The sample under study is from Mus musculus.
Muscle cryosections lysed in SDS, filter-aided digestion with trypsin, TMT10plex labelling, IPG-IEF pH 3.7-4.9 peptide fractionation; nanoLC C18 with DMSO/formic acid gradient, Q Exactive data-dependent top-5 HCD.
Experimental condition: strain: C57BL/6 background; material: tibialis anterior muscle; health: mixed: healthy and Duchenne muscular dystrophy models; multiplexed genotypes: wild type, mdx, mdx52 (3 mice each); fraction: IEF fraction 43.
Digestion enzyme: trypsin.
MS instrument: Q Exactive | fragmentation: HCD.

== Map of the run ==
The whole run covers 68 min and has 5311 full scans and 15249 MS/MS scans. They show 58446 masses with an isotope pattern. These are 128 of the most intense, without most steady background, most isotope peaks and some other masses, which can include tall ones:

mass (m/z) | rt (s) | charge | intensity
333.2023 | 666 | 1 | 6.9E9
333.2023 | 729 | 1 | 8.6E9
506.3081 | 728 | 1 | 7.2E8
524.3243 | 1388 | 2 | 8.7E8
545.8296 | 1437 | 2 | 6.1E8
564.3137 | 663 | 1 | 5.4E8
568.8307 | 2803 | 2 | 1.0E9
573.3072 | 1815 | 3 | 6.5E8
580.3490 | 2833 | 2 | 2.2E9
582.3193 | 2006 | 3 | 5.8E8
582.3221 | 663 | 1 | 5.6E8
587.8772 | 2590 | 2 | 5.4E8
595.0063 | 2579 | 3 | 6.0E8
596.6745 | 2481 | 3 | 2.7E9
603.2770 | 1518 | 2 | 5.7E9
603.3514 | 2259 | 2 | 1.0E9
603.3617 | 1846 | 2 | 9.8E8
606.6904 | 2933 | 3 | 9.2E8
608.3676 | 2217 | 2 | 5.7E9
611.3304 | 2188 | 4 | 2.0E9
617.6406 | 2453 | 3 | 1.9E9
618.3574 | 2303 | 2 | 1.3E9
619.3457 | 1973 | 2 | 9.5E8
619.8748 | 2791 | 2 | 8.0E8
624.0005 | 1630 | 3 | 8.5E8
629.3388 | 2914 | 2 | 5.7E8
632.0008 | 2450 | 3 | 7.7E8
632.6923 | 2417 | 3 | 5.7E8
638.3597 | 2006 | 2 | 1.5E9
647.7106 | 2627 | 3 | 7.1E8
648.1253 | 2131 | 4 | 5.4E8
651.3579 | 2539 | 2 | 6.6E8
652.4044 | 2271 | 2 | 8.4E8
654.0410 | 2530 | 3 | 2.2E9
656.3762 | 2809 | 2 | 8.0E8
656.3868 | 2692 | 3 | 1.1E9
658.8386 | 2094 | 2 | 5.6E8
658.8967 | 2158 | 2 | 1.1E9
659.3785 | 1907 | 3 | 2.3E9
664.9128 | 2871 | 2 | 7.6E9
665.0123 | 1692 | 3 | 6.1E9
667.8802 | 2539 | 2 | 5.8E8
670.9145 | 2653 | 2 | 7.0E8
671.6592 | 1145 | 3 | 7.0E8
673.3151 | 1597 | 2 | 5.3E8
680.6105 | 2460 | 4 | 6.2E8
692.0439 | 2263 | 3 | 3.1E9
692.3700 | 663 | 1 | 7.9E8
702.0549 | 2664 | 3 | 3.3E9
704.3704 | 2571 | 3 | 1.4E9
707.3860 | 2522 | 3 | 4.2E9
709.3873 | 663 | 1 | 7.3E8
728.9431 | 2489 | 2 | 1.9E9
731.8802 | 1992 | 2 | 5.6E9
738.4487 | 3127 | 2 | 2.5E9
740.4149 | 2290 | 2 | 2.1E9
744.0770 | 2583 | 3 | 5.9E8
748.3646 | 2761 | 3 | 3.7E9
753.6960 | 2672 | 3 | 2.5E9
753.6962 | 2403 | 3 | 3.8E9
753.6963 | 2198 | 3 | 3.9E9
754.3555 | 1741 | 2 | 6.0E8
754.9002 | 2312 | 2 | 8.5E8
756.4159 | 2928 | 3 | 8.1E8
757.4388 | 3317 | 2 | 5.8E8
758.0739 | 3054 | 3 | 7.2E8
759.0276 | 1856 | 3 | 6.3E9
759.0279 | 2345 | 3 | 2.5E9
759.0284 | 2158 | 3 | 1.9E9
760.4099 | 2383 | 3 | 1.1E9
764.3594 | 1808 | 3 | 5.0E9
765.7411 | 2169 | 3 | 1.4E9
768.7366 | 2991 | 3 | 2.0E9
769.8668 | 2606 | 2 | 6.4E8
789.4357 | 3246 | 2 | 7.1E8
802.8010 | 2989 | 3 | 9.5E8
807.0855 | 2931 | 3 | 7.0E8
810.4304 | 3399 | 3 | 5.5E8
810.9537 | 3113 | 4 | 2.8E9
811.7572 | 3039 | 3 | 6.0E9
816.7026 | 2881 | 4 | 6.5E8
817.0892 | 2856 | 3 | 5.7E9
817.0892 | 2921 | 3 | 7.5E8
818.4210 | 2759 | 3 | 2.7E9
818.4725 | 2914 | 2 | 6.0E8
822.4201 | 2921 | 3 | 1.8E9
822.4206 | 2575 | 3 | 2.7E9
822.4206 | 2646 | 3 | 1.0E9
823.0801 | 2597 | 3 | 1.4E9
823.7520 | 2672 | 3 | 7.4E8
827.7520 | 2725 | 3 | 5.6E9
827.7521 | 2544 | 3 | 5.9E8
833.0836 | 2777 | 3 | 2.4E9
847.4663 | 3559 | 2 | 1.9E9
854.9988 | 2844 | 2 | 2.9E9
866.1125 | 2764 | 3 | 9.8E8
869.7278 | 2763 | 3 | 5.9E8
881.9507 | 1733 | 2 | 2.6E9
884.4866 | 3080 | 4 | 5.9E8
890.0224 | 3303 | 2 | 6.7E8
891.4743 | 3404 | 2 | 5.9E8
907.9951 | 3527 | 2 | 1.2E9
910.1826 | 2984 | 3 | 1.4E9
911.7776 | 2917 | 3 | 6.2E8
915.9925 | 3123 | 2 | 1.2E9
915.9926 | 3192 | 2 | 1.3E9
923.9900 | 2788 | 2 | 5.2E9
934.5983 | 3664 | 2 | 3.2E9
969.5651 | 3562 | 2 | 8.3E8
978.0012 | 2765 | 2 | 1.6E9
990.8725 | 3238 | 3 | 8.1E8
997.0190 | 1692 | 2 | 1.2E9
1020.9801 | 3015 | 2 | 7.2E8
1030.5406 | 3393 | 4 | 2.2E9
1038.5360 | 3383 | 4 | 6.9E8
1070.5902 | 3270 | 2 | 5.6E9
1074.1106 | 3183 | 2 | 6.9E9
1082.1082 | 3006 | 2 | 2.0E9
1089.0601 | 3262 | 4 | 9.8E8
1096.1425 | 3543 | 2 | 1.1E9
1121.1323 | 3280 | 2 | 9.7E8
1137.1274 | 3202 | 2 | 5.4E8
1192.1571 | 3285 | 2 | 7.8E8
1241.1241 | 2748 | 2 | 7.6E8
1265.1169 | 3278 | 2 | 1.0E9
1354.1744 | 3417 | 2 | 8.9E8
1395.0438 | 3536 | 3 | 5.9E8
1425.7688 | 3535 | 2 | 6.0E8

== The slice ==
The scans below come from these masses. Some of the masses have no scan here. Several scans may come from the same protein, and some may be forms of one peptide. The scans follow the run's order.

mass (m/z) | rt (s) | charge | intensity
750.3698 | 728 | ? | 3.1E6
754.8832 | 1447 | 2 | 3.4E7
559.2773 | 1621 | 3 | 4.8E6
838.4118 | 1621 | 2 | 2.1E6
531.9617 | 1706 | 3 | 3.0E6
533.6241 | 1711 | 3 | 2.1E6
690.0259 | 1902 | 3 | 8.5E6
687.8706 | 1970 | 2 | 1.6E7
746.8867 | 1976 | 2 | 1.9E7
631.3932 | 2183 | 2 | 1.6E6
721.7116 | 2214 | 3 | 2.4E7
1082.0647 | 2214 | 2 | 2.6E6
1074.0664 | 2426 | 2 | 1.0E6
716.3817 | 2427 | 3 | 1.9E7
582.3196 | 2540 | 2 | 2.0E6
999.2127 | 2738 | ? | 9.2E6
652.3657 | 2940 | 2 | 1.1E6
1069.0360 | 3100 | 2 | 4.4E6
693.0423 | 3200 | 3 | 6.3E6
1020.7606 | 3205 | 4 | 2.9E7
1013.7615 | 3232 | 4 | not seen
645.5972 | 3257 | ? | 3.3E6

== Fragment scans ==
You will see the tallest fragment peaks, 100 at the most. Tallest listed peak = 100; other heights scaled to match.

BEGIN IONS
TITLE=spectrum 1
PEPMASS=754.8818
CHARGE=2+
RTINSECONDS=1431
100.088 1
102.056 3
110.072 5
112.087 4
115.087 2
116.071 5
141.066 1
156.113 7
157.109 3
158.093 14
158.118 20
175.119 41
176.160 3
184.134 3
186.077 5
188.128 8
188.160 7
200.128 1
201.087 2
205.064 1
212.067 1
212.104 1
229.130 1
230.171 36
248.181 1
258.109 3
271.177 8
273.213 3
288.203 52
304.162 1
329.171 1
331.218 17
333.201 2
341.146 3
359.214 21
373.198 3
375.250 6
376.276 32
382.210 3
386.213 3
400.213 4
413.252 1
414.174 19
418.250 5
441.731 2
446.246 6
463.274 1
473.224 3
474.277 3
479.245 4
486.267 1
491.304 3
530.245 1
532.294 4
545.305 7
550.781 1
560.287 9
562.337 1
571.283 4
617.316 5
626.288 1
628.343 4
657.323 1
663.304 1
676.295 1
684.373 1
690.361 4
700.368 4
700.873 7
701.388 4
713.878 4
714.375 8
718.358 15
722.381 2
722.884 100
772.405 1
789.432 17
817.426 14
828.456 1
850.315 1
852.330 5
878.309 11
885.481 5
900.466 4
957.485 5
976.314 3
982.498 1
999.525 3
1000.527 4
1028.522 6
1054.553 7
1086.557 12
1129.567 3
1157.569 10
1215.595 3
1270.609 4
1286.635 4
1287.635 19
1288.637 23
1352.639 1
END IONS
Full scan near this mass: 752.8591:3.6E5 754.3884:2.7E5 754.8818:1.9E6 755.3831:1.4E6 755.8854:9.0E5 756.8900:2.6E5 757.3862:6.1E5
Peptide call: [TMT6plex]-ESNGTVM[Oxidation]GAELR
Posterior probability: 99%
Alternative assignments: nothing close
Ion assignments:
y1+	175.119
y2+	288.203
y5+	545.305
b1+	359.214
b2+	446.246
b3+	560.287
b4+	617.316
b5+	718.358
b6+	817.426
y1-H2O+	157.109
y1-NH3+	158.093
y2-NH3+	271.177
y6-CH4SO+	628.343
y8-CH4SO+	828.456
y9-CH4SO+	885.481
y10-CH4SO+	999.525
y11-CH4SO+	1086.557
b7-CH4SO+	900.466
b8-CH4SO+	957.485
b9-CH4SO+	1028.522
b10-CH4SO+	1157.569
a1+	331.218
a2+	418.250
a3+	532.294
a5+	690.361
a6+	789.432
prec-CH4SO++	722.884
int(GAE)	258.109
imm E	102.056
imm R-NH3	112.087
intact tag	230.171

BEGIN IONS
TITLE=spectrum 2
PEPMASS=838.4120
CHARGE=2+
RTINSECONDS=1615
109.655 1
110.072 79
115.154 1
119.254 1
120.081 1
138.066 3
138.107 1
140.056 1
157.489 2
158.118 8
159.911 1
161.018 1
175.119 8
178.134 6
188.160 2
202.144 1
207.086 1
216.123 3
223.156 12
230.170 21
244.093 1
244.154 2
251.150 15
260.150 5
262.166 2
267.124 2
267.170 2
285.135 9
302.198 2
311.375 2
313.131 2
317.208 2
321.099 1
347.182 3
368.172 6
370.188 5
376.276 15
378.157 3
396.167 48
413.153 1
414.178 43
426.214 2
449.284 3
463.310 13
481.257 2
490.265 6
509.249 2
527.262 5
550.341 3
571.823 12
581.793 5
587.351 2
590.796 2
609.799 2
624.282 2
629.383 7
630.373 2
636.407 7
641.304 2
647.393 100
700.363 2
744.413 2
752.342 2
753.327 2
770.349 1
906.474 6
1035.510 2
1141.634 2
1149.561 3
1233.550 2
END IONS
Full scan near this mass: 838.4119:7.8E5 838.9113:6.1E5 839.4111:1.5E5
Peptide call: EFHLNESGDPSSK[TMT6plex]
Posterior probability: 99%
Alternative assignments: nothing close
Ion assignments:
y1+	376.276
y2+	463.310
y3+	550.341
y4+	647.393
y7+	906.474
y8+	1035.510
y9+	1149.561
b3+	414.178
b4+	527.262
b5+	641.304
b6+	770.349
y4-H2O+	629.383
y4-NH3+	630.373
y5-H2O+	744.413
b3-H2O+	396.167
b4-H2O+	509.249
b5-NH3+	624.282
b6-H2O+	752.342
b6-NH3+	753.327
int(HL-CO)	223.156
int(NE)	244.093
int(HL)	251.150
int(FH)	285.135
imm H	110.072
imm F	120.081
intact tag	230.170

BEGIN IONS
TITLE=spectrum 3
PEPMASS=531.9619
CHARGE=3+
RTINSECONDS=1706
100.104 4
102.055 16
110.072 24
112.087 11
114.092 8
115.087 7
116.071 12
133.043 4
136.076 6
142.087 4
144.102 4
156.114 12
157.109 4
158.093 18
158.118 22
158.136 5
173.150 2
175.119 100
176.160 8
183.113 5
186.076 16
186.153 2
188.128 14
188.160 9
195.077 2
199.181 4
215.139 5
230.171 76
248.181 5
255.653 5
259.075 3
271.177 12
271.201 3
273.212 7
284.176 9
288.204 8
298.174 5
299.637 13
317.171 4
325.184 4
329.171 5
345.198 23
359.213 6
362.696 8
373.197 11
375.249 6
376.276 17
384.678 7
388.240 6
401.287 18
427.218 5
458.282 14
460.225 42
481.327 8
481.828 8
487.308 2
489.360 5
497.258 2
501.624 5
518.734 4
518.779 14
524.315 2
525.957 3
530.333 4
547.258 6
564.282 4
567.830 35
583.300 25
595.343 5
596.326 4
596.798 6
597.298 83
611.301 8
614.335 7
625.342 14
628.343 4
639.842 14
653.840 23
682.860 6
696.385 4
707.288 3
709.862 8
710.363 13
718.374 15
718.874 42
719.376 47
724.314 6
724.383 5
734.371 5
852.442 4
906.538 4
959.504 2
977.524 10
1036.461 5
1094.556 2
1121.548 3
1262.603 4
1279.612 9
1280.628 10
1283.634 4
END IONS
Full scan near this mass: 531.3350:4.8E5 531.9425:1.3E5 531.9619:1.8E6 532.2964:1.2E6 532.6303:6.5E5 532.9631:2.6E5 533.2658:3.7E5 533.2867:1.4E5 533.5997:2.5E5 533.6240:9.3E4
Peptide call: [TMT6plex]-DDSC[Carbamidomethyl]K[TMT6plex]EILR
Posterior probability: 99%
Alternative assignments: nothing close
Ion assignments:
y1+	175.119
y2+	288.204
y3+	401.287
y4+	530.333
y6++	524.315
y7++	567.830
y8++	625.342
b1+	345.198
b2+	460.225
b3+	547.258
b4+	707.288
b6++	597.298
b7++	653.840
y1-H2O+	157.109
y1-NH3+	158.093
y2-NH3+	271.177
prec-H2O+++	525.957
int(SC[Carbamidomethyl]K[TMT6plex]E)	734.371
imm E	102.055
imm R-NH3	112.087
imm C(cam)	133.043
intact tag	230.171

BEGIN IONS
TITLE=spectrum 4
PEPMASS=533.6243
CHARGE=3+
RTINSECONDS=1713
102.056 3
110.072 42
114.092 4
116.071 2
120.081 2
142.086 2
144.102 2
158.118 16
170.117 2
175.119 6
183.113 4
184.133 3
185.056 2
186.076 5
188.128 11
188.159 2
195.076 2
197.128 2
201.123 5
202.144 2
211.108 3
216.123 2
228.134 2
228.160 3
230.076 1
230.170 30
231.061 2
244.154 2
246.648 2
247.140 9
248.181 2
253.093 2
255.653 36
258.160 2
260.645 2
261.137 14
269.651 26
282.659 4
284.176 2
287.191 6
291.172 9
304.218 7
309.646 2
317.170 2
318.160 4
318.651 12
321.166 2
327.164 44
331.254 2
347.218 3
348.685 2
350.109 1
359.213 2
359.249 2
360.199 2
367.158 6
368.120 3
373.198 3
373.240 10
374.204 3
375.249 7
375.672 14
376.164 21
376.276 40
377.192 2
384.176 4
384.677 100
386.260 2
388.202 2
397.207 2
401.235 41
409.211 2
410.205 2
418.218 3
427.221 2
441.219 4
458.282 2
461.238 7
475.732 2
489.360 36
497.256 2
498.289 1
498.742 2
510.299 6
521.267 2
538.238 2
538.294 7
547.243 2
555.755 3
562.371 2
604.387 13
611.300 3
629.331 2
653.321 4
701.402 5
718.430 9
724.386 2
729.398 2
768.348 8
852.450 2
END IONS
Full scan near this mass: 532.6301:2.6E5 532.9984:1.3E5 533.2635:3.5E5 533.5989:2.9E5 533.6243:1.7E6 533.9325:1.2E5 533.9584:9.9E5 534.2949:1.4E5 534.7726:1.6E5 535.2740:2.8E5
Peptide call: [TMT6plex]-GNHN[Deamidated]DLNDLK[TMT6plex]
Posterior probability: 99%
Alternative assignments: nothing close
Ion assignments:
y1+	376.276
y2+	489.360
y3+	604.387
y4+	718.430
b1+	287.191
b2+	401.235
b3+	538.294
b3++	269.651
b4+	653.321
b4++	327.164
b5+	768.348
b5++	384.677
b6++	441.219
b8++	555.755
y1-NH3+	359.249
y4-NH3+	701.402
b3-NH3+	521.267
b3-H2O++	260.645
b3-NH3++	261.137
b4-H2O++	318.160
b4-NH3++	318.651
b5-H2O++	375.672
b5-NH3++	376.164
b8-NH3++	547.243
a2+	373.240
a3+	510.299
int(LN)	228.134
int(ND)	230.076
int(N[Deamidated]D)	231.061
int(HN[Deamidated])	253.093
int(HN[Deamidated]D)	368.120
imm H	110.072
intact tag	230.170

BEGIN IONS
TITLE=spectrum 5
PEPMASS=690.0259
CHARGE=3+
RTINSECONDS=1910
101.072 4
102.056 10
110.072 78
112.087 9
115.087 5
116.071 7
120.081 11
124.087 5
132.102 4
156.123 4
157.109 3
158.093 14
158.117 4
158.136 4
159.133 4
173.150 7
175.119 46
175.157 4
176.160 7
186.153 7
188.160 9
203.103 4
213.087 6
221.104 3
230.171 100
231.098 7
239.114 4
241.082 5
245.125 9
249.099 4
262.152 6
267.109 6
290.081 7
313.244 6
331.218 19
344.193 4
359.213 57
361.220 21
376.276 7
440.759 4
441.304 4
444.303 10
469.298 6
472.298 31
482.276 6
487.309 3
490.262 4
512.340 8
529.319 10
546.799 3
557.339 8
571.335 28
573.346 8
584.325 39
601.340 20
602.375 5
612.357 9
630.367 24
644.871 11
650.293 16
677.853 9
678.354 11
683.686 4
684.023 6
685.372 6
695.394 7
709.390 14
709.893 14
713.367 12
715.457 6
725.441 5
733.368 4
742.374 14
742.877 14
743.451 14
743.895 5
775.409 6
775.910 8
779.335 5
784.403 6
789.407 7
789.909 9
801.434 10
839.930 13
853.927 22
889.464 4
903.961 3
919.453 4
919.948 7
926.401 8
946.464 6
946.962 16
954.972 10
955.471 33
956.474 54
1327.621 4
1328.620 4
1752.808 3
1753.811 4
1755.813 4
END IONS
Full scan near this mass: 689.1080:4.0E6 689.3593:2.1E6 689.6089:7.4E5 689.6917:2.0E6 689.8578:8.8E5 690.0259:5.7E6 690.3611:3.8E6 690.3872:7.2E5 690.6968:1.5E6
Peptide call: [TMT6plex]-ELEEAHEAAVTRP[Oxidation]QSR
Posterior probability: 25%
Alternative assignments: [TMT6plex]-ELEEAH[Oxidation]EAAVTRPQSR (15%)
Ion assignments, taking the likeliest candidate:
y1+	175.119
y2+	262.152
b1+	359.213
b2+	472.298
b3+	601.340
b13++	839.930
b14++	903.961
y1-H2O+	157.109
y1-NH3+	158.093
y2-NH3+	245.125
a1+	331.218
a2+	444.303
a3+	573.346
prec-H2O+++	684.023
imm Q	101.072
imm E	102.056
imm H	110.072
imm R-NH3	112.087
intact tag	230.171

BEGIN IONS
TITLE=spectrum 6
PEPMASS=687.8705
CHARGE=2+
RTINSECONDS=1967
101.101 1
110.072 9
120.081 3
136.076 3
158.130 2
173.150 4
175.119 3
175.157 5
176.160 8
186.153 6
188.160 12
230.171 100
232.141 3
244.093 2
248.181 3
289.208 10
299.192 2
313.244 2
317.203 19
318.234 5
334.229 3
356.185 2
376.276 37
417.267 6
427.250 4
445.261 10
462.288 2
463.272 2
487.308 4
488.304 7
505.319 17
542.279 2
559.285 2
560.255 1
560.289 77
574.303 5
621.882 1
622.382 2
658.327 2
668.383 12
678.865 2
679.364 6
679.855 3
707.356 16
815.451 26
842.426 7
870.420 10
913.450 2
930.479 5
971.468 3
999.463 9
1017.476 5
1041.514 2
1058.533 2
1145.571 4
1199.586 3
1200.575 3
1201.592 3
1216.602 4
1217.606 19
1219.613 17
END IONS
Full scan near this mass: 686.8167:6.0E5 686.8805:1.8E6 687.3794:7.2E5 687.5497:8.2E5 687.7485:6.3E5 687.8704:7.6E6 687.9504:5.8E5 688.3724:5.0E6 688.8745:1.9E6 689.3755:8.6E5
Peptide call: [TMT6plex]-SQDFYEK[TMT6plex]
Posterior probability: 99%
Alternative assignments: nothing close
Ion assignments:
y1+	376.276
y2+	505.319
y3+	668.383
y4+	815.451
y5+	930.479
y6+	1058.533
b1+	317.203
b2+	445.261
b3+	560.289
b4+	707.356
b5+	870.420
b6+	999.463
y2-H2O+	487.308
y5-NH3+	913.450
y6-NH3+	1041.514
b2-H2O+	427.250
b3-H2O+	542.279
a1+	289.208
a2+	417.267
a4+	679.364
a5+	842.426
a6+	971.468
prec-H2O++	678.865
int(QD)	244.093
imm F	120.081
imm Y	136.076
intact tag	230.171

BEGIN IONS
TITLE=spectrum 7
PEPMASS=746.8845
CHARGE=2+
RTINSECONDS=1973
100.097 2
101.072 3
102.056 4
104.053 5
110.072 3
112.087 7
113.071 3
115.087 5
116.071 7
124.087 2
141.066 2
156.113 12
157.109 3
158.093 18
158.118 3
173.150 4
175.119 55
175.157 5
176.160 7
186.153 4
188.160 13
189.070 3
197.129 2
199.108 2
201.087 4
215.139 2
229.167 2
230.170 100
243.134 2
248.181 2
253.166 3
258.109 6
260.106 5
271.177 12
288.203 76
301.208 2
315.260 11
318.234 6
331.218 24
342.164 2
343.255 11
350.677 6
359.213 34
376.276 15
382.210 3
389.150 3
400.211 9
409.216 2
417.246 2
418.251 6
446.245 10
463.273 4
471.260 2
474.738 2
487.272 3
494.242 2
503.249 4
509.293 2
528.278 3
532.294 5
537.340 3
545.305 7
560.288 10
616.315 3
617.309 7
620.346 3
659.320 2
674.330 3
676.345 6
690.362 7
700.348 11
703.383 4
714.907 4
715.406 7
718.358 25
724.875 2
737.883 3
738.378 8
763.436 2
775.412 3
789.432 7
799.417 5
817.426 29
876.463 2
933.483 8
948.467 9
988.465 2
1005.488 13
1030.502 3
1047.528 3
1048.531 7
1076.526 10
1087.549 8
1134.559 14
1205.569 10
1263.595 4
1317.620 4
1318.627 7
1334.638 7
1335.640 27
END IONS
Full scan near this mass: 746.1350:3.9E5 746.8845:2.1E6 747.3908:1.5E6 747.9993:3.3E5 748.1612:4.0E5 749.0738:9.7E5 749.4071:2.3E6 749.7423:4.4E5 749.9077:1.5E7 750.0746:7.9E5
Against scan 1, the neutral mass is about 15.99 Da lighter. The peaks in common include that scan's b2+, b3+, b4+, b5+, b6+, y1+, y2+ and y5+.
Peptide call: [TMT6plex]-ESNGTVMGAELR
Posterior probability: 99%
Alternative assignments: nothing close
Ion assignments:
y1+	175.119
y2+	288.203
y3+	417.246
y5+	545.305
y6+	676.345
y7+	775.412
y8+	876.463
y9+	933.483
y10+	1047.528
y11+	1134.559
b1+	359.213
b2+	446.245
b3+	560.288
b4+	617.309
b5+	718.358
b6+	817.426
b7+	948.467
b8+	1005.488
b9+	1076.526
b10+	1205.569
y1-H2O+	157.109
y1-NH3+	158.093
y2-NH3+	271.177
y4-NH3+	471.260
y5-NH3+	528.278
y6-NH3+	659.320
y10-NH3+	1030.502
b5-H2O+	700.348
b6-H2O+	799.417
b8-NH3+	988.465
a1+	331.218
a2+	418.251
a3+	532.294
a5+	690.362
a6+	789.432
a9+	1048.531
prec-H2O++	737.883
prec-NH3++	738.378
int(MG)	189.070
int(AE)	201.087
int(EL-CO)	215.139
int(EL)	243.134
int(GAE)	258.109
int(MGA)	260.106
int(MGAE)	389.150
imm E	102.056
imm M	104.053
imm R-NH3	112.087
intact tag	230.170

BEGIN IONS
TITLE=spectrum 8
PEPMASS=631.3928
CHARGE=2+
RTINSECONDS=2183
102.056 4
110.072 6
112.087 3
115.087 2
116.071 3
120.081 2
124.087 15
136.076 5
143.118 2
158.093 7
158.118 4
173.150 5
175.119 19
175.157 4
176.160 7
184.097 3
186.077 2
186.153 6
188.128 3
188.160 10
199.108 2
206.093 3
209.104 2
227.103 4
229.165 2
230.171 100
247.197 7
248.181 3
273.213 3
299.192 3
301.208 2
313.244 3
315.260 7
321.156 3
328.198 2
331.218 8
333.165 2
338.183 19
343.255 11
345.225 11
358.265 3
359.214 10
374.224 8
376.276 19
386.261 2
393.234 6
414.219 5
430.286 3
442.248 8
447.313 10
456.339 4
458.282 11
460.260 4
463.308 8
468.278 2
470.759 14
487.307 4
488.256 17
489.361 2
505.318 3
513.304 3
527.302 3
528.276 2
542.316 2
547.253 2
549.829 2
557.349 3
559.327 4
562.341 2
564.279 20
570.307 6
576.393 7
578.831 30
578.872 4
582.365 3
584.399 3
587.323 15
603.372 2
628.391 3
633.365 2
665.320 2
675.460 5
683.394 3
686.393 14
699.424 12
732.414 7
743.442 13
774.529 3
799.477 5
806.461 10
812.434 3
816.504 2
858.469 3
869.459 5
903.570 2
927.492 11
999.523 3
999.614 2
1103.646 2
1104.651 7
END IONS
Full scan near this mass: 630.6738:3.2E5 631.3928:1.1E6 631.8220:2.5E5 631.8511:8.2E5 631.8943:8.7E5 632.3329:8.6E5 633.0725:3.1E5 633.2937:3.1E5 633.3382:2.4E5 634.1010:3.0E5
Peptide call: [TMT6plex]-LDEVISK[TMT6plex]
Posterior probability: 80%
Alternative assignments: nothing close
Ion assignments:
y1+	376.276
y2+	463.308
y3+	576.393
y4+	675.460
b1+	343.255
b2+	458.282
b3+	587.323
b4+	686.393
b5+	799.477
y1-H2O+	358.265
a1+	315.260
a2+	430.286
a3+	559.327
imm E	102.056
intact tag	230.171

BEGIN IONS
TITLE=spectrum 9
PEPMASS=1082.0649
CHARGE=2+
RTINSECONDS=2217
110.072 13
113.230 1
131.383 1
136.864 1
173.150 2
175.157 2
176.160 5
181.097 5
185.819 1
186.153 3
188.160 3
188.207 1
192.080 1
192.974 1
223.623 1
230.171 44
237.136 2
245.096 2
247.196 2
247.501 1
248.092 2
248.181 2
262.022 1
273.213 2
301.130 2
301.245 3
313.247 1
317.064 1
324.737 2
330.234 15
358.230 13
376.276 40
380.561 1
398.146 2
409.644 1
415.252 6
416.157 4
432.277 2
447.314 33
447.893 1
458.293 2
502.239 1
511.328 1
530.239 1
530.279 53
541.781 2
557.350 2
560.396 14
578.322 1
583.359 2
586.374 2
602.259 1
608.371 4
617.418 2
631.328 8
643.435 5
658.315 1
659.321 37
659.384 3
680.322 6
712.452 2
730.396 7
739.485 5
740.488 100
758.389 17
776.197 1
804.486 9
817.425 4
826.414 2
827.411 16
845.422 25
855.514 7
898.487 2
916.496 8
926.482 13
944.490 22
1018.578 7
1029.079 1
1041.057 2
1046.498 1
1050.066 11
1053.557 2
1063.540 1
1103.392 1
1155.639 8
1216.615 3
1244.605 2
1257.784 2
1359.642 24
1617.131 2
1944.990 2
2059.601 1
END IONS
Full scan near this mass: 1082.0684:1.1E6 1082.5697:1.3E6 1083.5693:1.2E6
Peptide call: [TMT6plex]-QGDEVSVHYDPM[Oxidation]IAK[TMT6plex]
Posterior probability: 99%
Alternative assignments: nothing close
Ion assignments:
y1+	376.276
y2+	447.314
y3+	560.396
y5+	804.486
y12++	817.425
b1+	358.230
b2+	415.252
b3+	530.279
b4+	659.321
b5+	758.389
b6+	845.422
b7+	944.490
b9+	1244.605
b10+	1359.642
b10++	680.322
y4-CH4SO+	643.435
y5-CH4SO+	740.488
y6-CH4SO+	855.514
y7-CH4SO+	1018.578
y8-CH4SO+	1155.639
b6-H2O+	827.411
b7-H2O+	926.482
b8-H2O+	1063.540
a1+	330.234
a4+	631.328
a5+	730.396
a7+	916.496
a9+	1216.615
prec-CH4SO++	1050.066
int(VH)	237.136
int(PM[Oxidation])	245.096
int(HY)	301.130
int(HYD)	416.157
imm H	110.072
intact tag	230.171

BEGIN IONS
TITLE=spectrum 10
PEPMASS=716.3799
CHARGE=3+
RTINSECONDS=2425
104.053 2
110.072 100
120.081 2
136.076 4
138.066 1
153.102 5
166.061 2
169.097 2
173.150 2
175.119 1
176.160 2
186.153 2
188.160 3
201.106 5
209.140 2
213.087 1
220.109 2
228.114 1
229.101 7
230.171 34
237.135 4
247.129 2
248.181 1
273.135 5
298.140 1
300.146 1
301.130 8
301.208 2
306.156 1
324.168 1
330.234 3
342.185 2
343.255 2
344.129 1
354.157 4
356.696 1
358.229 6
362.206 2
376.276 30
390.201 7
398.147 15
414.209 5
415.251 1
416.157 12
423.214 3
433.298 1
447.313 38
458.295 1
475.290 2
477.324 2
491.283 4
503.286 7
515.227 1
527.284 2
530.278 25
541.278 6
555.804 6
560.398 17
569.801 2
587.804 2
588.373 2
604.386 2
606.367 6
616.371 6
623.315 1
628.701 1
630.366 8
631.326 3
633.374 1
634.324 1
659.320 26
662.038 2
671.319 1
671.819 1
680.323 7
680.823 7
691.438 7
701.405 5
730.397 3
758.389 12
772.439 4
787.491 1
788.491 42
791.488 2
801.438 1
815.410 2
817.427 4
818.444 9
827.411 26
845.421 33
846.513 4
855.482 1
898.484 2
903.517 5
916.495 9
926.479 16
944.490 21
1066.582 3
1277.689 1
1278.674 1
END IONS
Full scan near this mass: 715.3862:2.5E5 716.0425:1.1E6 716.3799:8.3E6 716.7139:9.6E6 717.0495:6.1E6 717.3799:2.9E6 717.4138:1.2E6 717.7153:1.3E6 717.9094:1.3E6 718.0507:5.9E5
Compared with scan 9, this peptide measures about 16.00 Da lighter. Recurring here: scan 9's b4+, b5+, b6+, b7+, b10++, y1+, y2+ and y3+. Moved by the same mass: scan 9's y5+ to 788.491.
Peptide call: [TMT6plex]-QGDEVSVHYDPMIAK[TMT6plex]
Posterior probability: 99%
Alternative assignments: nothing close
Ion assignments:
y1+	376.276
y2+	447.313
y3+	560.398
y4+	691.438
y5+	788.491
y6+	903.517
y7+	1066.582
b1+	358.229
b2+	415.251
b3+	530.278
b4+	659.320
b5+	758.389
b6+	845.421
b7+	944.490
b8++	541.278
b10++	680.323
b6-H2O+	827.411
b7-H2O+	926.479
b10-H2O++	671.319
a1+	330.234
a4+	631.326
a5+	730.397
a6+	817.427
a7+	916.495
int(PM-CO)	201.106
int(VH-CO)	209.140
int(DP)	213.087
int(PM)	229.101
int(VH)	237.135
int(HY-CO)	273.135
int(HY)	301.130
int(SVH-H2O)	306.156
int(SVH)	324.168
int(PMI)	342.185
int(DPM)	344.129
int(HYD)	416.157
int(VHYD)	515.227
imm M	104.053
imm H	110.072
imm Y	136.076
intact tag	230.171
b10-H2O++ iso1	671.819
b10++ iso1	680.823

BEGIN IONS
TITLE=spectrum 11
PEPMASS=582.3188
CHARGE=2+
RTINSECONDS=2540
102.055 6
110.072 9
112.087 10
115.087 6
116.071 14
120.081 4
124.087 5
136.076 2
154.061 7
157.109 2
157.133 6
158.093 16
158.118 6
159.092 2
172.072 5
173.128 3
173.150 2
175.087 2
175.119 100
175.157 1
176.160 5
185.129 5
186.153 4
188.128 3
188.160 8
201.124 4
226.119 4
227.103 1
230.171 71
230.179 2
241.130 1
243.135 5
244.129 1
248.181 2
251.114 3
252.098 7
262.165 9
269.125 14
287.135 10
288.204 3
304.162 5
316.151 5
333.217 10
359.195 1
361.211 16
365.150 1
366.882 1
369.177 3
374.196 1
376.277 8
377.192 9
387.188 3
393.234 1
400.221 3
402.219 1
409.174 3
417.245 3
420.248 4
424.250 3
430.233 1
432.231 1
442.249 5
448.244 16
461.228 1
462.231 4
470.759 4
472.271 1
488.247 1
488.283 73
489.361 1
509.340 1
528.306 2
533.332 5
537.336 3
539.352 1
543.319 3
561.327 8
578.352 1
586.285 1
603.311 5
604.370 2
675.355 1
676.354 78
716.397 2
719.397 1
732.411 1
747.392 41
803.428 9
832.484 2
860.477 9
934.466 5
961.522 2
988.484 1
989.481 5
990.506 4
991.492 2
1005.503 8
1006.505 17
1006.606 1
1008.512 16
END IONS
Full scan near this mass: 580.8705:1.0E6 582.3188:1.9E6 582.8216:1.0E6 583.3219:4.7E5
Peptide call: [TMT6plex]-MSLDAIER
Posterior probability: 99%
Alternative assignments: nothing close
Ion assignments:
y1+	175.119
y2+	304.162
y3+	417.245
y4+	488.283
y5+	603.311
y6+	716.397
y7+	803.428
y7++	402.219
b1+	361.211
b2+	448.244
b3+	561.327
b4+	676.354
b5+	747.392
b6+	860.477
y1-H2O+	157.109
y1-NH3+	158.093
y2-NH3+	287.135
y3-NH3+	400.221
y5-NH3+	586.285
b2-H2O+	430.233
b3-H2O+	543.319
a1+	333.217
a2+	420.248
a3+	533.332
a5+	719.397
a6+	832.484
int(AI-CO)	157.133
int(SL-CO)	173.128
int(AI)	185.129
int(SL)	201.124
int(IE)	243.135
int(SLD)	316.151
int(SLDA)	387.188
imm E	102.055
imm R-NH3	112.087
intact tag	230.171

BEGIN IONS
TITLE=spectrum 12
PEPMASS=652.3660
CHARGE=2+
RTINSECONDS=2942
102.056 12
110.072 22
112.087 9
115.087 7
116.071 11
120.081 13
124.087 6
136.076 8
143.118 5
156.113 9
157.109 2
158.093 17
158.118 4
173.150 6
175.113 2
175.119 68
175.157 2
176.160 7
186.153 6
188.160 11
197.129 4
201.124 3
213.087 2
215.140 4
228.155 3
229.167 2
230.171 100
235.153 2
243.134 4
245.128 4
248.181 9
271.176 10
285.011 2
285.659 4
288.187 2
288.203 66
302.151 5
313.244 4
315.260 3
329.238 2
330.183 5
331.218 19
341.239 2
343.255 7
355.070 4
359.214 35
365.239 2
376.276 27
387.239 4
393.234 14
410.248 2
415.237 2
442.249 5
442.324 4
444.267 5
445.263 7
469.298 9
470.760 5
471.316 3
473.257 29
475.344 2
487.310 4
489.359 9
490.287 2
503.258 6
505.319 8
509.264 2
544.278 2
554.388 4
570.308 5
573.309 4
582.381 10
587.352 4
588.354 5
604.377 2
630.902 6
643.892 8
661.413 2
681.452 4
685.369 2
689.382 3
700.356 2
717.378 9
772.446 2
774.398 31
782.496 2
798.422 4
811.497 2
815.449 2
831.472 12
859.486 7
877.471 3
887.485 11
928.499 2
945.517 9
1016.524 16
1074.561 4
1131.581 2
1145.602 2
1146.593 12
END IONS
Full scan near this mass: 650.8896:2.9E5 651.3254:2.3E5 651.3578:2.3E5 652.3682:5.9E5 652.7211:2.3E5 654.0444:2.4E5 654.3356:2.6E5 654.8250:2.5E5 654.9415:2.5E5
Peptide call: [TMT6plex]-ENPFGIEIR
Posterior probability: 99%
Alternative assignments: nothing close
Ion assignments:
y1+	175.119
y2+	288.203
y5+	587.352
y7+	831.472
y8+	945.517
b1+	359.214
b2+	473.257
b3+	570.308
b4+	717.378
b5+	774.398
b6+	887.485
b7+	1016.524
y1-H2O+	157.109
y1-NH3+	158.093
y2-NH3+	271.176
y8-NH3+	928.499
b4-NH3+	700.356
a1+	331.218
a2+	445.263
a4+	689.382
a6+	859.486
int(IE-CO)	215.140
int(IE)	243.134
int(PF)	245.128
int(PFG)	302.151
int(PFGI)	415.237
int(PFGIE)	544.278
imm E	102.056
imm R-NH3	112.087
imm F	120.081
intact tag	230.171

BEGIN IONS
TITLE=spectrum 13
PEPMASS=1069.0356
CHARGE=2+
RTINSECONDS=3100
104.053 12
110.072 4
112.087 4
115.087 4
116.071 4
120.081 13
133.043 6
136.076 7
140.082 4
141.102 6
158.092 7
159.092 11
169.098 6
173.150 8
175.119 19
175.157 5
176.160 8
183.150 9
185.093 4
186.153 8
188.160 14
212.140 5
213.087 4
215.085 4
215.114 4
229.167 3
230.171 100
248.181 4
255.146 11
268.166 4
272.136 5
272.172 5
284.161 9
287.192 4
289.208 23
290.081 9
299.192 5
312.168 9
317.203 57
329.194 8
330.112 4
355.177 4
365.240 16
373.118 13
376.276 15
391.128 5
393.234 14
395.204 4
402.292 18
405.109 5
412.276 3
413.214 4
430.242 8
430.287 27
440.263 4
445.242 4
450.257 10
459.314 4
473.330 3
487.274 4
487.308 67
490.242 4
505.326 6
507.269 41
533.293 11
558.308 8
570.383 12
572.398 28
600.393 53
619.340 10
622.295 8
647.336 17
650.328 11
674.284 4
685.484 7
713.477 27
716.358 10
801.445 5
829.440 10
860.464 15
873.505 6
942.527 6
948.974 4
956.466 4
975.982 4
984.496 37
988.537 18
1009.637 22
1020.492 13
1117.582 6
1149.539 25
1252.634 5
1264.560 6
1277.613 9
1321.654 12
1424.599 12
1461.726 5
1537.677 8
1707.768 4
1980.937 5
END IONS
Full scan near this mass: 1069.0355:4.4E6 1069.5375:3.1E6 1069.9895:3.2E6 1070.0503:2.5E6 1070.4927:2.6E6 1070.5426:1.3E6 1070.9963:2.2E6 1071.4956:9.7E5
Peptide call: [TMT6plex]-SLGLIC[Carbamidomethyl]DEC[Carbamidomethyl]PIGYTGPR
Posterior probability: 99%
Alternative assignments: nothing close
Ion assignments:
y1+	175.119
y2+	272.172
y3+	329.194
y4+	430.242
y6+	650.328
y8+	860.464
y9+	1020.492
y10+	1149.539
y11+	1264.560
y12+	1424.599
y13+	1537.677
b1+	317.203
b2+	430.287
b3+	487.308
b4+	600.393
b5+	713.477
b6+	873.505
b7+	988.537
b8+	1117.582
b9+	1277.613
y1-NH3+	158.092
y2-NH3+	255.146
y3-NH3+	312.168
y4-NH3+	413.214
b2-H2O+	412.276
a1+	289.208
a2+	402.292
a3+	459.314
a4+	572.398
a5+	685.484
int(PIG)	268.166
int(EC[Carbamidomethyl])	290.081
int(C[Carbamidomethyl]DE)	405.109
imm R-NH3	112.087
imm C(cam)	133.043
imm Y	136.076
intact tag	230.171

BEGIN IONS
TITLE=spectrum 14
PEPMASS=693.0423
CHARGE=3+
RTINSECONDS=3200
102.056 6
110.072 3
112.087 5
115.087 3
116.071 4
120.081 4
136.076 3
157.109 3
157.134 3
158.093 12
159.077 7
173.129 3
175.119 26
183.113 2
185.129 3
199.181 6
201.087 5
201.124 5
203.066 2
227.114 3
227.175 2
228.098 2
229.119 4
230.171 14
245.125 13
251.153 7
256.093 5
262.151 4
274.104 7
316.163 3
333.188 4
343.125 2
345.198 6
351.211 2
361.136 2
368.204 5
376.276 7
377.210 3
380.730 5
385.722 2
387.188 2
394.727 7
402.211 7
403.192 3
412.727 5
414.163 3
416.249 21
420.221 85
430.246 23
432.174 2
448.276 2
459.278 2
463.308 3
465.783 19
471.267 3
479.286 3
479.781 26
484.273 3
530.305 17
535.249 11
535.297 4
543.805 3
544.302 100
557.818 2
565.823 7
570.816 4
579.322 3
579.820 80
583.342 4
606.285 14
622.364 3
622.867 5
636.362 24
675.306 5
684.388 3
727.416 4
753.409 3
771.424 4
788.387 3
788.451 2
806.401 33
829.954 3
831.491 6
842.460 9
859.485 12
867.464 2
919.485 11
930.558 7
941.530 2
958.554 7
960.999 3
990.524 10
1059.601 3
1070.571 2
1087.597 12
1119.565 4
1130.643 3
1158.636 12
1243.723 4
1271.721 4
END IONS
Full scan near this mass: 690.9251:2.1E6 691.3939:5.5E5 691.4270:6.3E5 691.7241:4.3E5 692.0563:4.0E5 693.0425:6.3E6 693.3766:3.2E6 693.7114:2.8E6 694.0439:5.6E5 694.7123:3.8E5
Peptide call: [TMT6plex]-DRVTSAVEALLSADSASR
Posterior probability: 99%
Alternative assignments: nothing close
Ion assignments:
y1+	175.119
y2+	262.151
y3+	333.188
y4+	420.221
y5+	535.249
y6+	606.285
y8+	806.401
y9+	919.485
y10+	990.524
y11+	1119.565
b1+	345.198
b2++	251.153
b4++	351.211
b5+	788.451
b5++	394.727
b6+	859.485
b6++	430.246
b7+	958.554
b7++	479.781
b8+	1087.597
b8++	544.302
b9+	1158.636
b9++	579.820
b10+	1271.721
b10++	636.362
y1-H2O+	157.109
y1-NH3+	158.093
y2-NH3+	245.125
y3-NH3+	316.163
y4-H2O+	402.211
y4-NH3+	403.192
y7-H2O+	675.306
y8-H2O+	788.387
b2-NH3+	484.273
b3-NH3+	583.342
b4-NH3+	684.388
b5-NH3+	771.424
b5-H2O++	385.722
b6-NH3+	842.460
b7-NH3+	941.530
b7-NH3++	471.267
b8-NH3+	1070.571
b8-H2O++	535.297
b9-H2O++	570.816
b12-H2O++	727.416
a6+	831.491
a7+	930.558
a8+	1059.601
a9+	1130.643
a10+	1243.723
int(AL-CO)	157.134
int(SA)	159.077
int(VT-CO)	173.129
int(VT-H2O)	183.113
int(AL)	185.129
int(LL-CO)	199.181
int(EA)	201.087
int(VT)	201.124
int(DS)	203.066
int(LL)	227.175
int(VE)	229.119
int(SAD-H2O)	256.093
int(SAD)	274.104
int(SADS)	361.136
int(SAVE)	387.188
imm E	102.056
imm R-NH3	112.087
intact tag	230.171

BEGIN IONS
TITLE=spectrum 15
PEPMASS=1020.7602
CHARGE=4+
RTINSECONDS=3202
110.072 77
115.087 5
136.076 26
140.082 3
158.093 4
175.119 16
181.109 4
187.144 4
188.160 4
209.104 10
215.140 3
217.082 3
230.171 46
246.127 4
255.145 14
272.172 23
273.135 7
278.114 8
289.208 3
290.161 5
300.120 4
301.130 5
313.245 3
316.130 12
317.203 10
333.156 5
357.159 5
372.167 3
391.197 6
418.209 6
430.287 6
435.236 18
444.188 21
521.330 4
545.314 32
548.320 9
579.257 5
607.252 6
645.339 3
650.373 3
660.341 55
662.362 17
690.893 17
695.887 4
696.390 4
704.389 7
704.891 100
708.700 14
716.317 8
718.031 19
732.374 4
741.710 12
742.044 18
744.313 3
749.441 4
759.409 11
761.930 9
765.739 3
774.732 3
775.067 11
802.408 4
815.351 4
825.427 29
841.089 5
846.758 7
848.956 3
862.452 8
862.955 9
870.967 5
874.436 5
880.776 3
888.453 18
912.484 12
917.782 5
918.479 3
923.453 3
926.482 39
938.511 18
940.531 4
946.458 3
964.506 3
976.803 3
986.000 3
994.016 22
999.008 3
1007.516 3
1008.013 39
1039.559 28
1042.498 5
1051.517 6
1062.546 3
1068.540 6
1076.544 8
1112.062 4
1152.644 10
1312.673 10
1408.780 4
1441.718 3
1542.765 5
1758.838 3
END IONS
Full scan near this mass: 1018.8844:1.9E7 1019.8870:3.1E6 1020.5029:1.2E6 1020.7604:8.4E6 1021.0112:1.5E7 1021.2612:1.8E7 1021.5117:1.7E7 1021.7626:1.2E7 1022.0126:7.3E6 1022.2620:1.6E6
Peptide call: [TMT6plex]-SLDDVEYK[TMT6plex]PW[Dioxidation]QYHAVTDTEC[Carbamidomethyl]LTLYNIYPR
Posterior probability: 90%
Alternative assignments: nothing close
Ion assignments:
y1+	175.119
y2+	272.172
y3+	435.236
y4+	548.320
y5+	662.362
y6+	825.427
y7+	938.511
y8+	1039.559
y9+	1152.644
y10+	1312.673
y11+	1441.718
y12+	1542.765
y14+	1758.838
b1+	317.203
b2+	430.287
b3+	545.314
b4+	660.341
b5+	759.409
b6+	888.453
b7+	1051.517
b8+	1408.780
b8++	704.891
b10++	862.452
b11++	926.482
b12++	1008.013
b13++	1076.544
b13+++	718.031
b14++	1112.062
b14+++	741.710
b15+++	774.732
b17+++	846.758
b19+++	923.453
b20+++	976.803
y1-NH3+	158.093
y2-NH3+	255.145
y3-NH3+	418.209
y5-NH3+	645.339
b8-H2O++	695.887
b12-H2O++	999.008
a1+	289.208
int(HA-CO)	181.109
int(LT-CO)	187.144
int(HA)	209.104
int(LT)	215.140
int(TD)	217.082
int(YH-CO)	273.135
int(YN)	278.114
int(YH)	301.130
int(PW[Dioxidation])	316.130
int(YHA)	372.167
int(LYN)	391.197
int(PW[Dioxidation]Q)	444.188
int(YK[TMT6plex])	521.330
int(PW[Dioxidation]QY)	607.252
int(EYK[TMT6plex])	650.373
int(PW[Dioxidation]QYH)	744.313
int(VEYK[TMT6plex])	749.441
int(PW[Dioxidation]QYHA)	815.351
imm H	110.072
imm Y	136.076
intact tag	230.171
b8-H2O++ iso1	696.390
b14+++ iso1	742.044
b10++ iso1	862.955

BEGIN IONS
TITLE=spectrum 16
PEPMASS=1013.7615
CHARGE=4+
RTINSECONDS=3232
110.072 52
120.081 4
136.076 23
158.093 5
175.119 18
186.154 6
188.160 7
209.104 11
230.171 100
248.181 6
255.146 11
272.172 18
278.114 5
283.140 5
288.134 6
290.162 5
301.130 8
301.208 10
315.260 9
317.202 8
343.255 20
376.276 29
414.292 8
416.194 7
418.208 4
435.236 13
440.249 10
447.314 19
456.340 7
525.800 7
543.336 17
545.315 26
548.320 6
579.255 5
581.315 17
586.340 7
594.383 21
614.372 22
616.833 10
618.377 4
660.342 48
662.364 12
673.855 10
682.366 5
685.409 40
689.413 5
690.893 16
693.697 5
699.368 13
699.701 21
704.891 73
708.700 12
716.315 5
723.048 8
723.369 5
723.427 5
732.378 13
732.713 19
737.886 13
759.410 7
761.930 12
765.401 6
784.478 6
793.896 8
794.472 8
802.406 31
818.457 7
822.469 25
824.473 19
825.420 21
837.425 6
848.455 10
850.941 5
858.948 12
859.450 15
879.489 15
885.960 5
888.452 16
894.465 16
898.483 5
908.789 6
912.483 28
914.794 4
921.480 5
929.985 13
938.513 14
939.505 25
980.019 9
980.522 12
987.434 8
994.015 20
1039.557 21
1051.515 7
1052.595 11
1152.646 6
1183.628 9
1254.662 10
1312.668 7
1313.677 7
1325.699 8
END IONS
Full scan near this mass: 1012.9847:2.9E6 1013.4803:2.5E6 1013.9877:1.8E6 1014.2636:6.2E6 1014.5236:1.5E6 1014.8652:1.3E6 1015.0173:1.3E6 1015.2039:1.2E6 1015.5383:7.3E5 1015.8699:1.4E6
Against scan 15, this peptide measures about 27.99 Da lighter. The peaks in common include that scan's y3+, y4+, y5+, y6+, y7+, y8+, y9+ and y10+. Moved by the same mass, divided by the ion's charge: that scan's b10++ to 848.455, b11++ to 912.483, b12++ to 994.015, b13+++ to 708.700, b14+++ to 732.378.
Peptide call: [TMT6plex]-SLDDVEYK[TMT6plex]PW[Trp->Kynurenin]QYHAVTDTEC[Carbamidomethyl]LTLYNIYPR
Posterior probability: 85%
Alternative assignments: nothing close
Ion assignments:
y1+	175.119
y2+	272.172
y3+	435.236
y4+	548.320
y5+	662.364
y6+	825.420
y7+	938.513
y8+	1039.557
y9+	1152.646
y10+	1312.668
b1+	317.202
b3+	545.315
b4+	660.342
b5+	759.410
b6+	888.452
b7+	1051.515
b8++	704.891
b10++	848.455
b11++	912.483
b12++	994.015
b13+++	708.700
b14+++	732.378
b15+++	765.401
b17+++	837.425
y1-NH3+	158.093
y2-NH3+	255.146
y3-NH3+	418.208
y7-NH3+	921.480
int(PW[Trp->Kynurenin]Q)	416.194
int(PW[Trp->Kynurenin]QY)	579.255
int(PW[Trp->Kynurenin]QYH)	716.315
imm H	110.072
imm Y	136.076
intact tag	230.171
b14+++ iso1	732.713
y10+ iso1	1313.677

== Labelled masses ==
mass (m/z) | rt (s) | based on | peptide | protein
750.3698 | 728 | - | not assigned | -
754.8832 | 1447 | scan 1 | [TMT6plex]-ESNGTVM[Oxidation]GAELR | Myl4
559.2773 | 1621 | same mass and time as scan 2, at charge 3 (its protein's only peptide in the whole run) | EFHLNESGDPSSK[TMT6plex] | Set (or a close relative) (rests on one peptide)
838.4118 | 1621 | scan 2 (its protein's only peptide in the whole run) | EFHLNESGDPSSK[TMT6plex] | Set (or a close relative) (rests on one peptide)
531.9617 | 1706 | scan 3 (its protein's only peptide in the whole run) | [TMT6plex]-DDSC[Carbamidomethyl]K[TMT6plex]EILR | C5 (rests on one peptide)
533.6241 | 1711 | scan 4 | [TMT6plex]-GNHN[Deamidated]DLNDLK[TMT6plex] | Lama2
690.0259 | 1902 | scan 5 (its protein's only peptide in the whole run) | [TMT6plex]-ELEEAHEAAVTRP[Oxidation]QSR (only a guess) | Kank3, if the peptide is right (rests on one peptide)
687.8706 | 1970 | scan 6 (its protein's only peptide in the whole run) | [TMT6plex]-SQDFYEK[TMT6plex] | Ndufaf2 (rests on one peptide)
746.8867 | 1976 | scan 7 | [TMT6plex]-ESNGTVMGAELR | Myl4
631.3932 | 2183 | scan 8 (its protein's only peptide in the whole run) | [TMT6plex]-LDEVISK[TMT6plex] (uncertain) | Daxx, if the peptide is right (rests on one peptide)
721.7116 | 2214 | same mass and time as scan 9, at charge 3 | [TMT6plex]-QGDEVSVHYDPM[Oxidation]IAK[TMT6plex] | Mccc1
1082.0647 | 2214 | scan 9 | [TMT6plex]-QGDEVSVHYDPM[Oxidation]IAK[TMT6plex] | Mccc1
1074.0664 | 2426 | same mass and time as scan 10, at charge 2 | [TMT6plex]-QGDEVSVHYDPMIAK[TMT6plex] | Mccc1
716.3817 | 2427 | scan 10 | [TMT6plex]-QGDEVSVHYDPMIAK[TMT6plex] | Mccc1
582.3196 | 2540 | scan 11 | [TMT6plex]-MSLDAIER | Cpt1b
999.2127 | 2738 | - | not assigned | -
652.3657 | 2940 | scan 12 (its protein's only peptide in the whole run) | [TMT6plex]-ENPFGIEIR | Mgam (rests on one peptide)
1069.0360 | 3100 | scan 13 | [TMT6plex]-SLGLIC[Carbamidomethyl]DEC[Carbamidomethyl]PIGYTGPR | Lama2
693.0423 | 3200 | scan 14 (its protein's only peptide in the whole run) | [TMT6plex]-DRVTSAVEALLSADSASR | Usp5 (rests on one peptide)
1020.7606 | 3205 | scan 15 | [TMT6plex]-SLDDVEYK[TMT6plex]PW[Dioxidation]QYHAVTDTEC[Carbamidomethyl]LTLYNIYPR | Lama2
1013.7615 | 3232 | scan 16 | [TMT6plex]-SLDDVEYK[TMT6plex]PW[Trp->Kynurenin]QYHAVTDTEC[Carbamidomethyl]LTLYNIYPR | Lama2
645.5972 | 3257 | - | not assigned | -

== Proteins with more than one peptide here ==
- Scans 4, 13, 15 and 16: 3 peptides of Laminin subunit alpha-2 (Lama2, Q60675). These scans cover residues 153-181, 823-839 and 1986-1995 of its 3118 residues.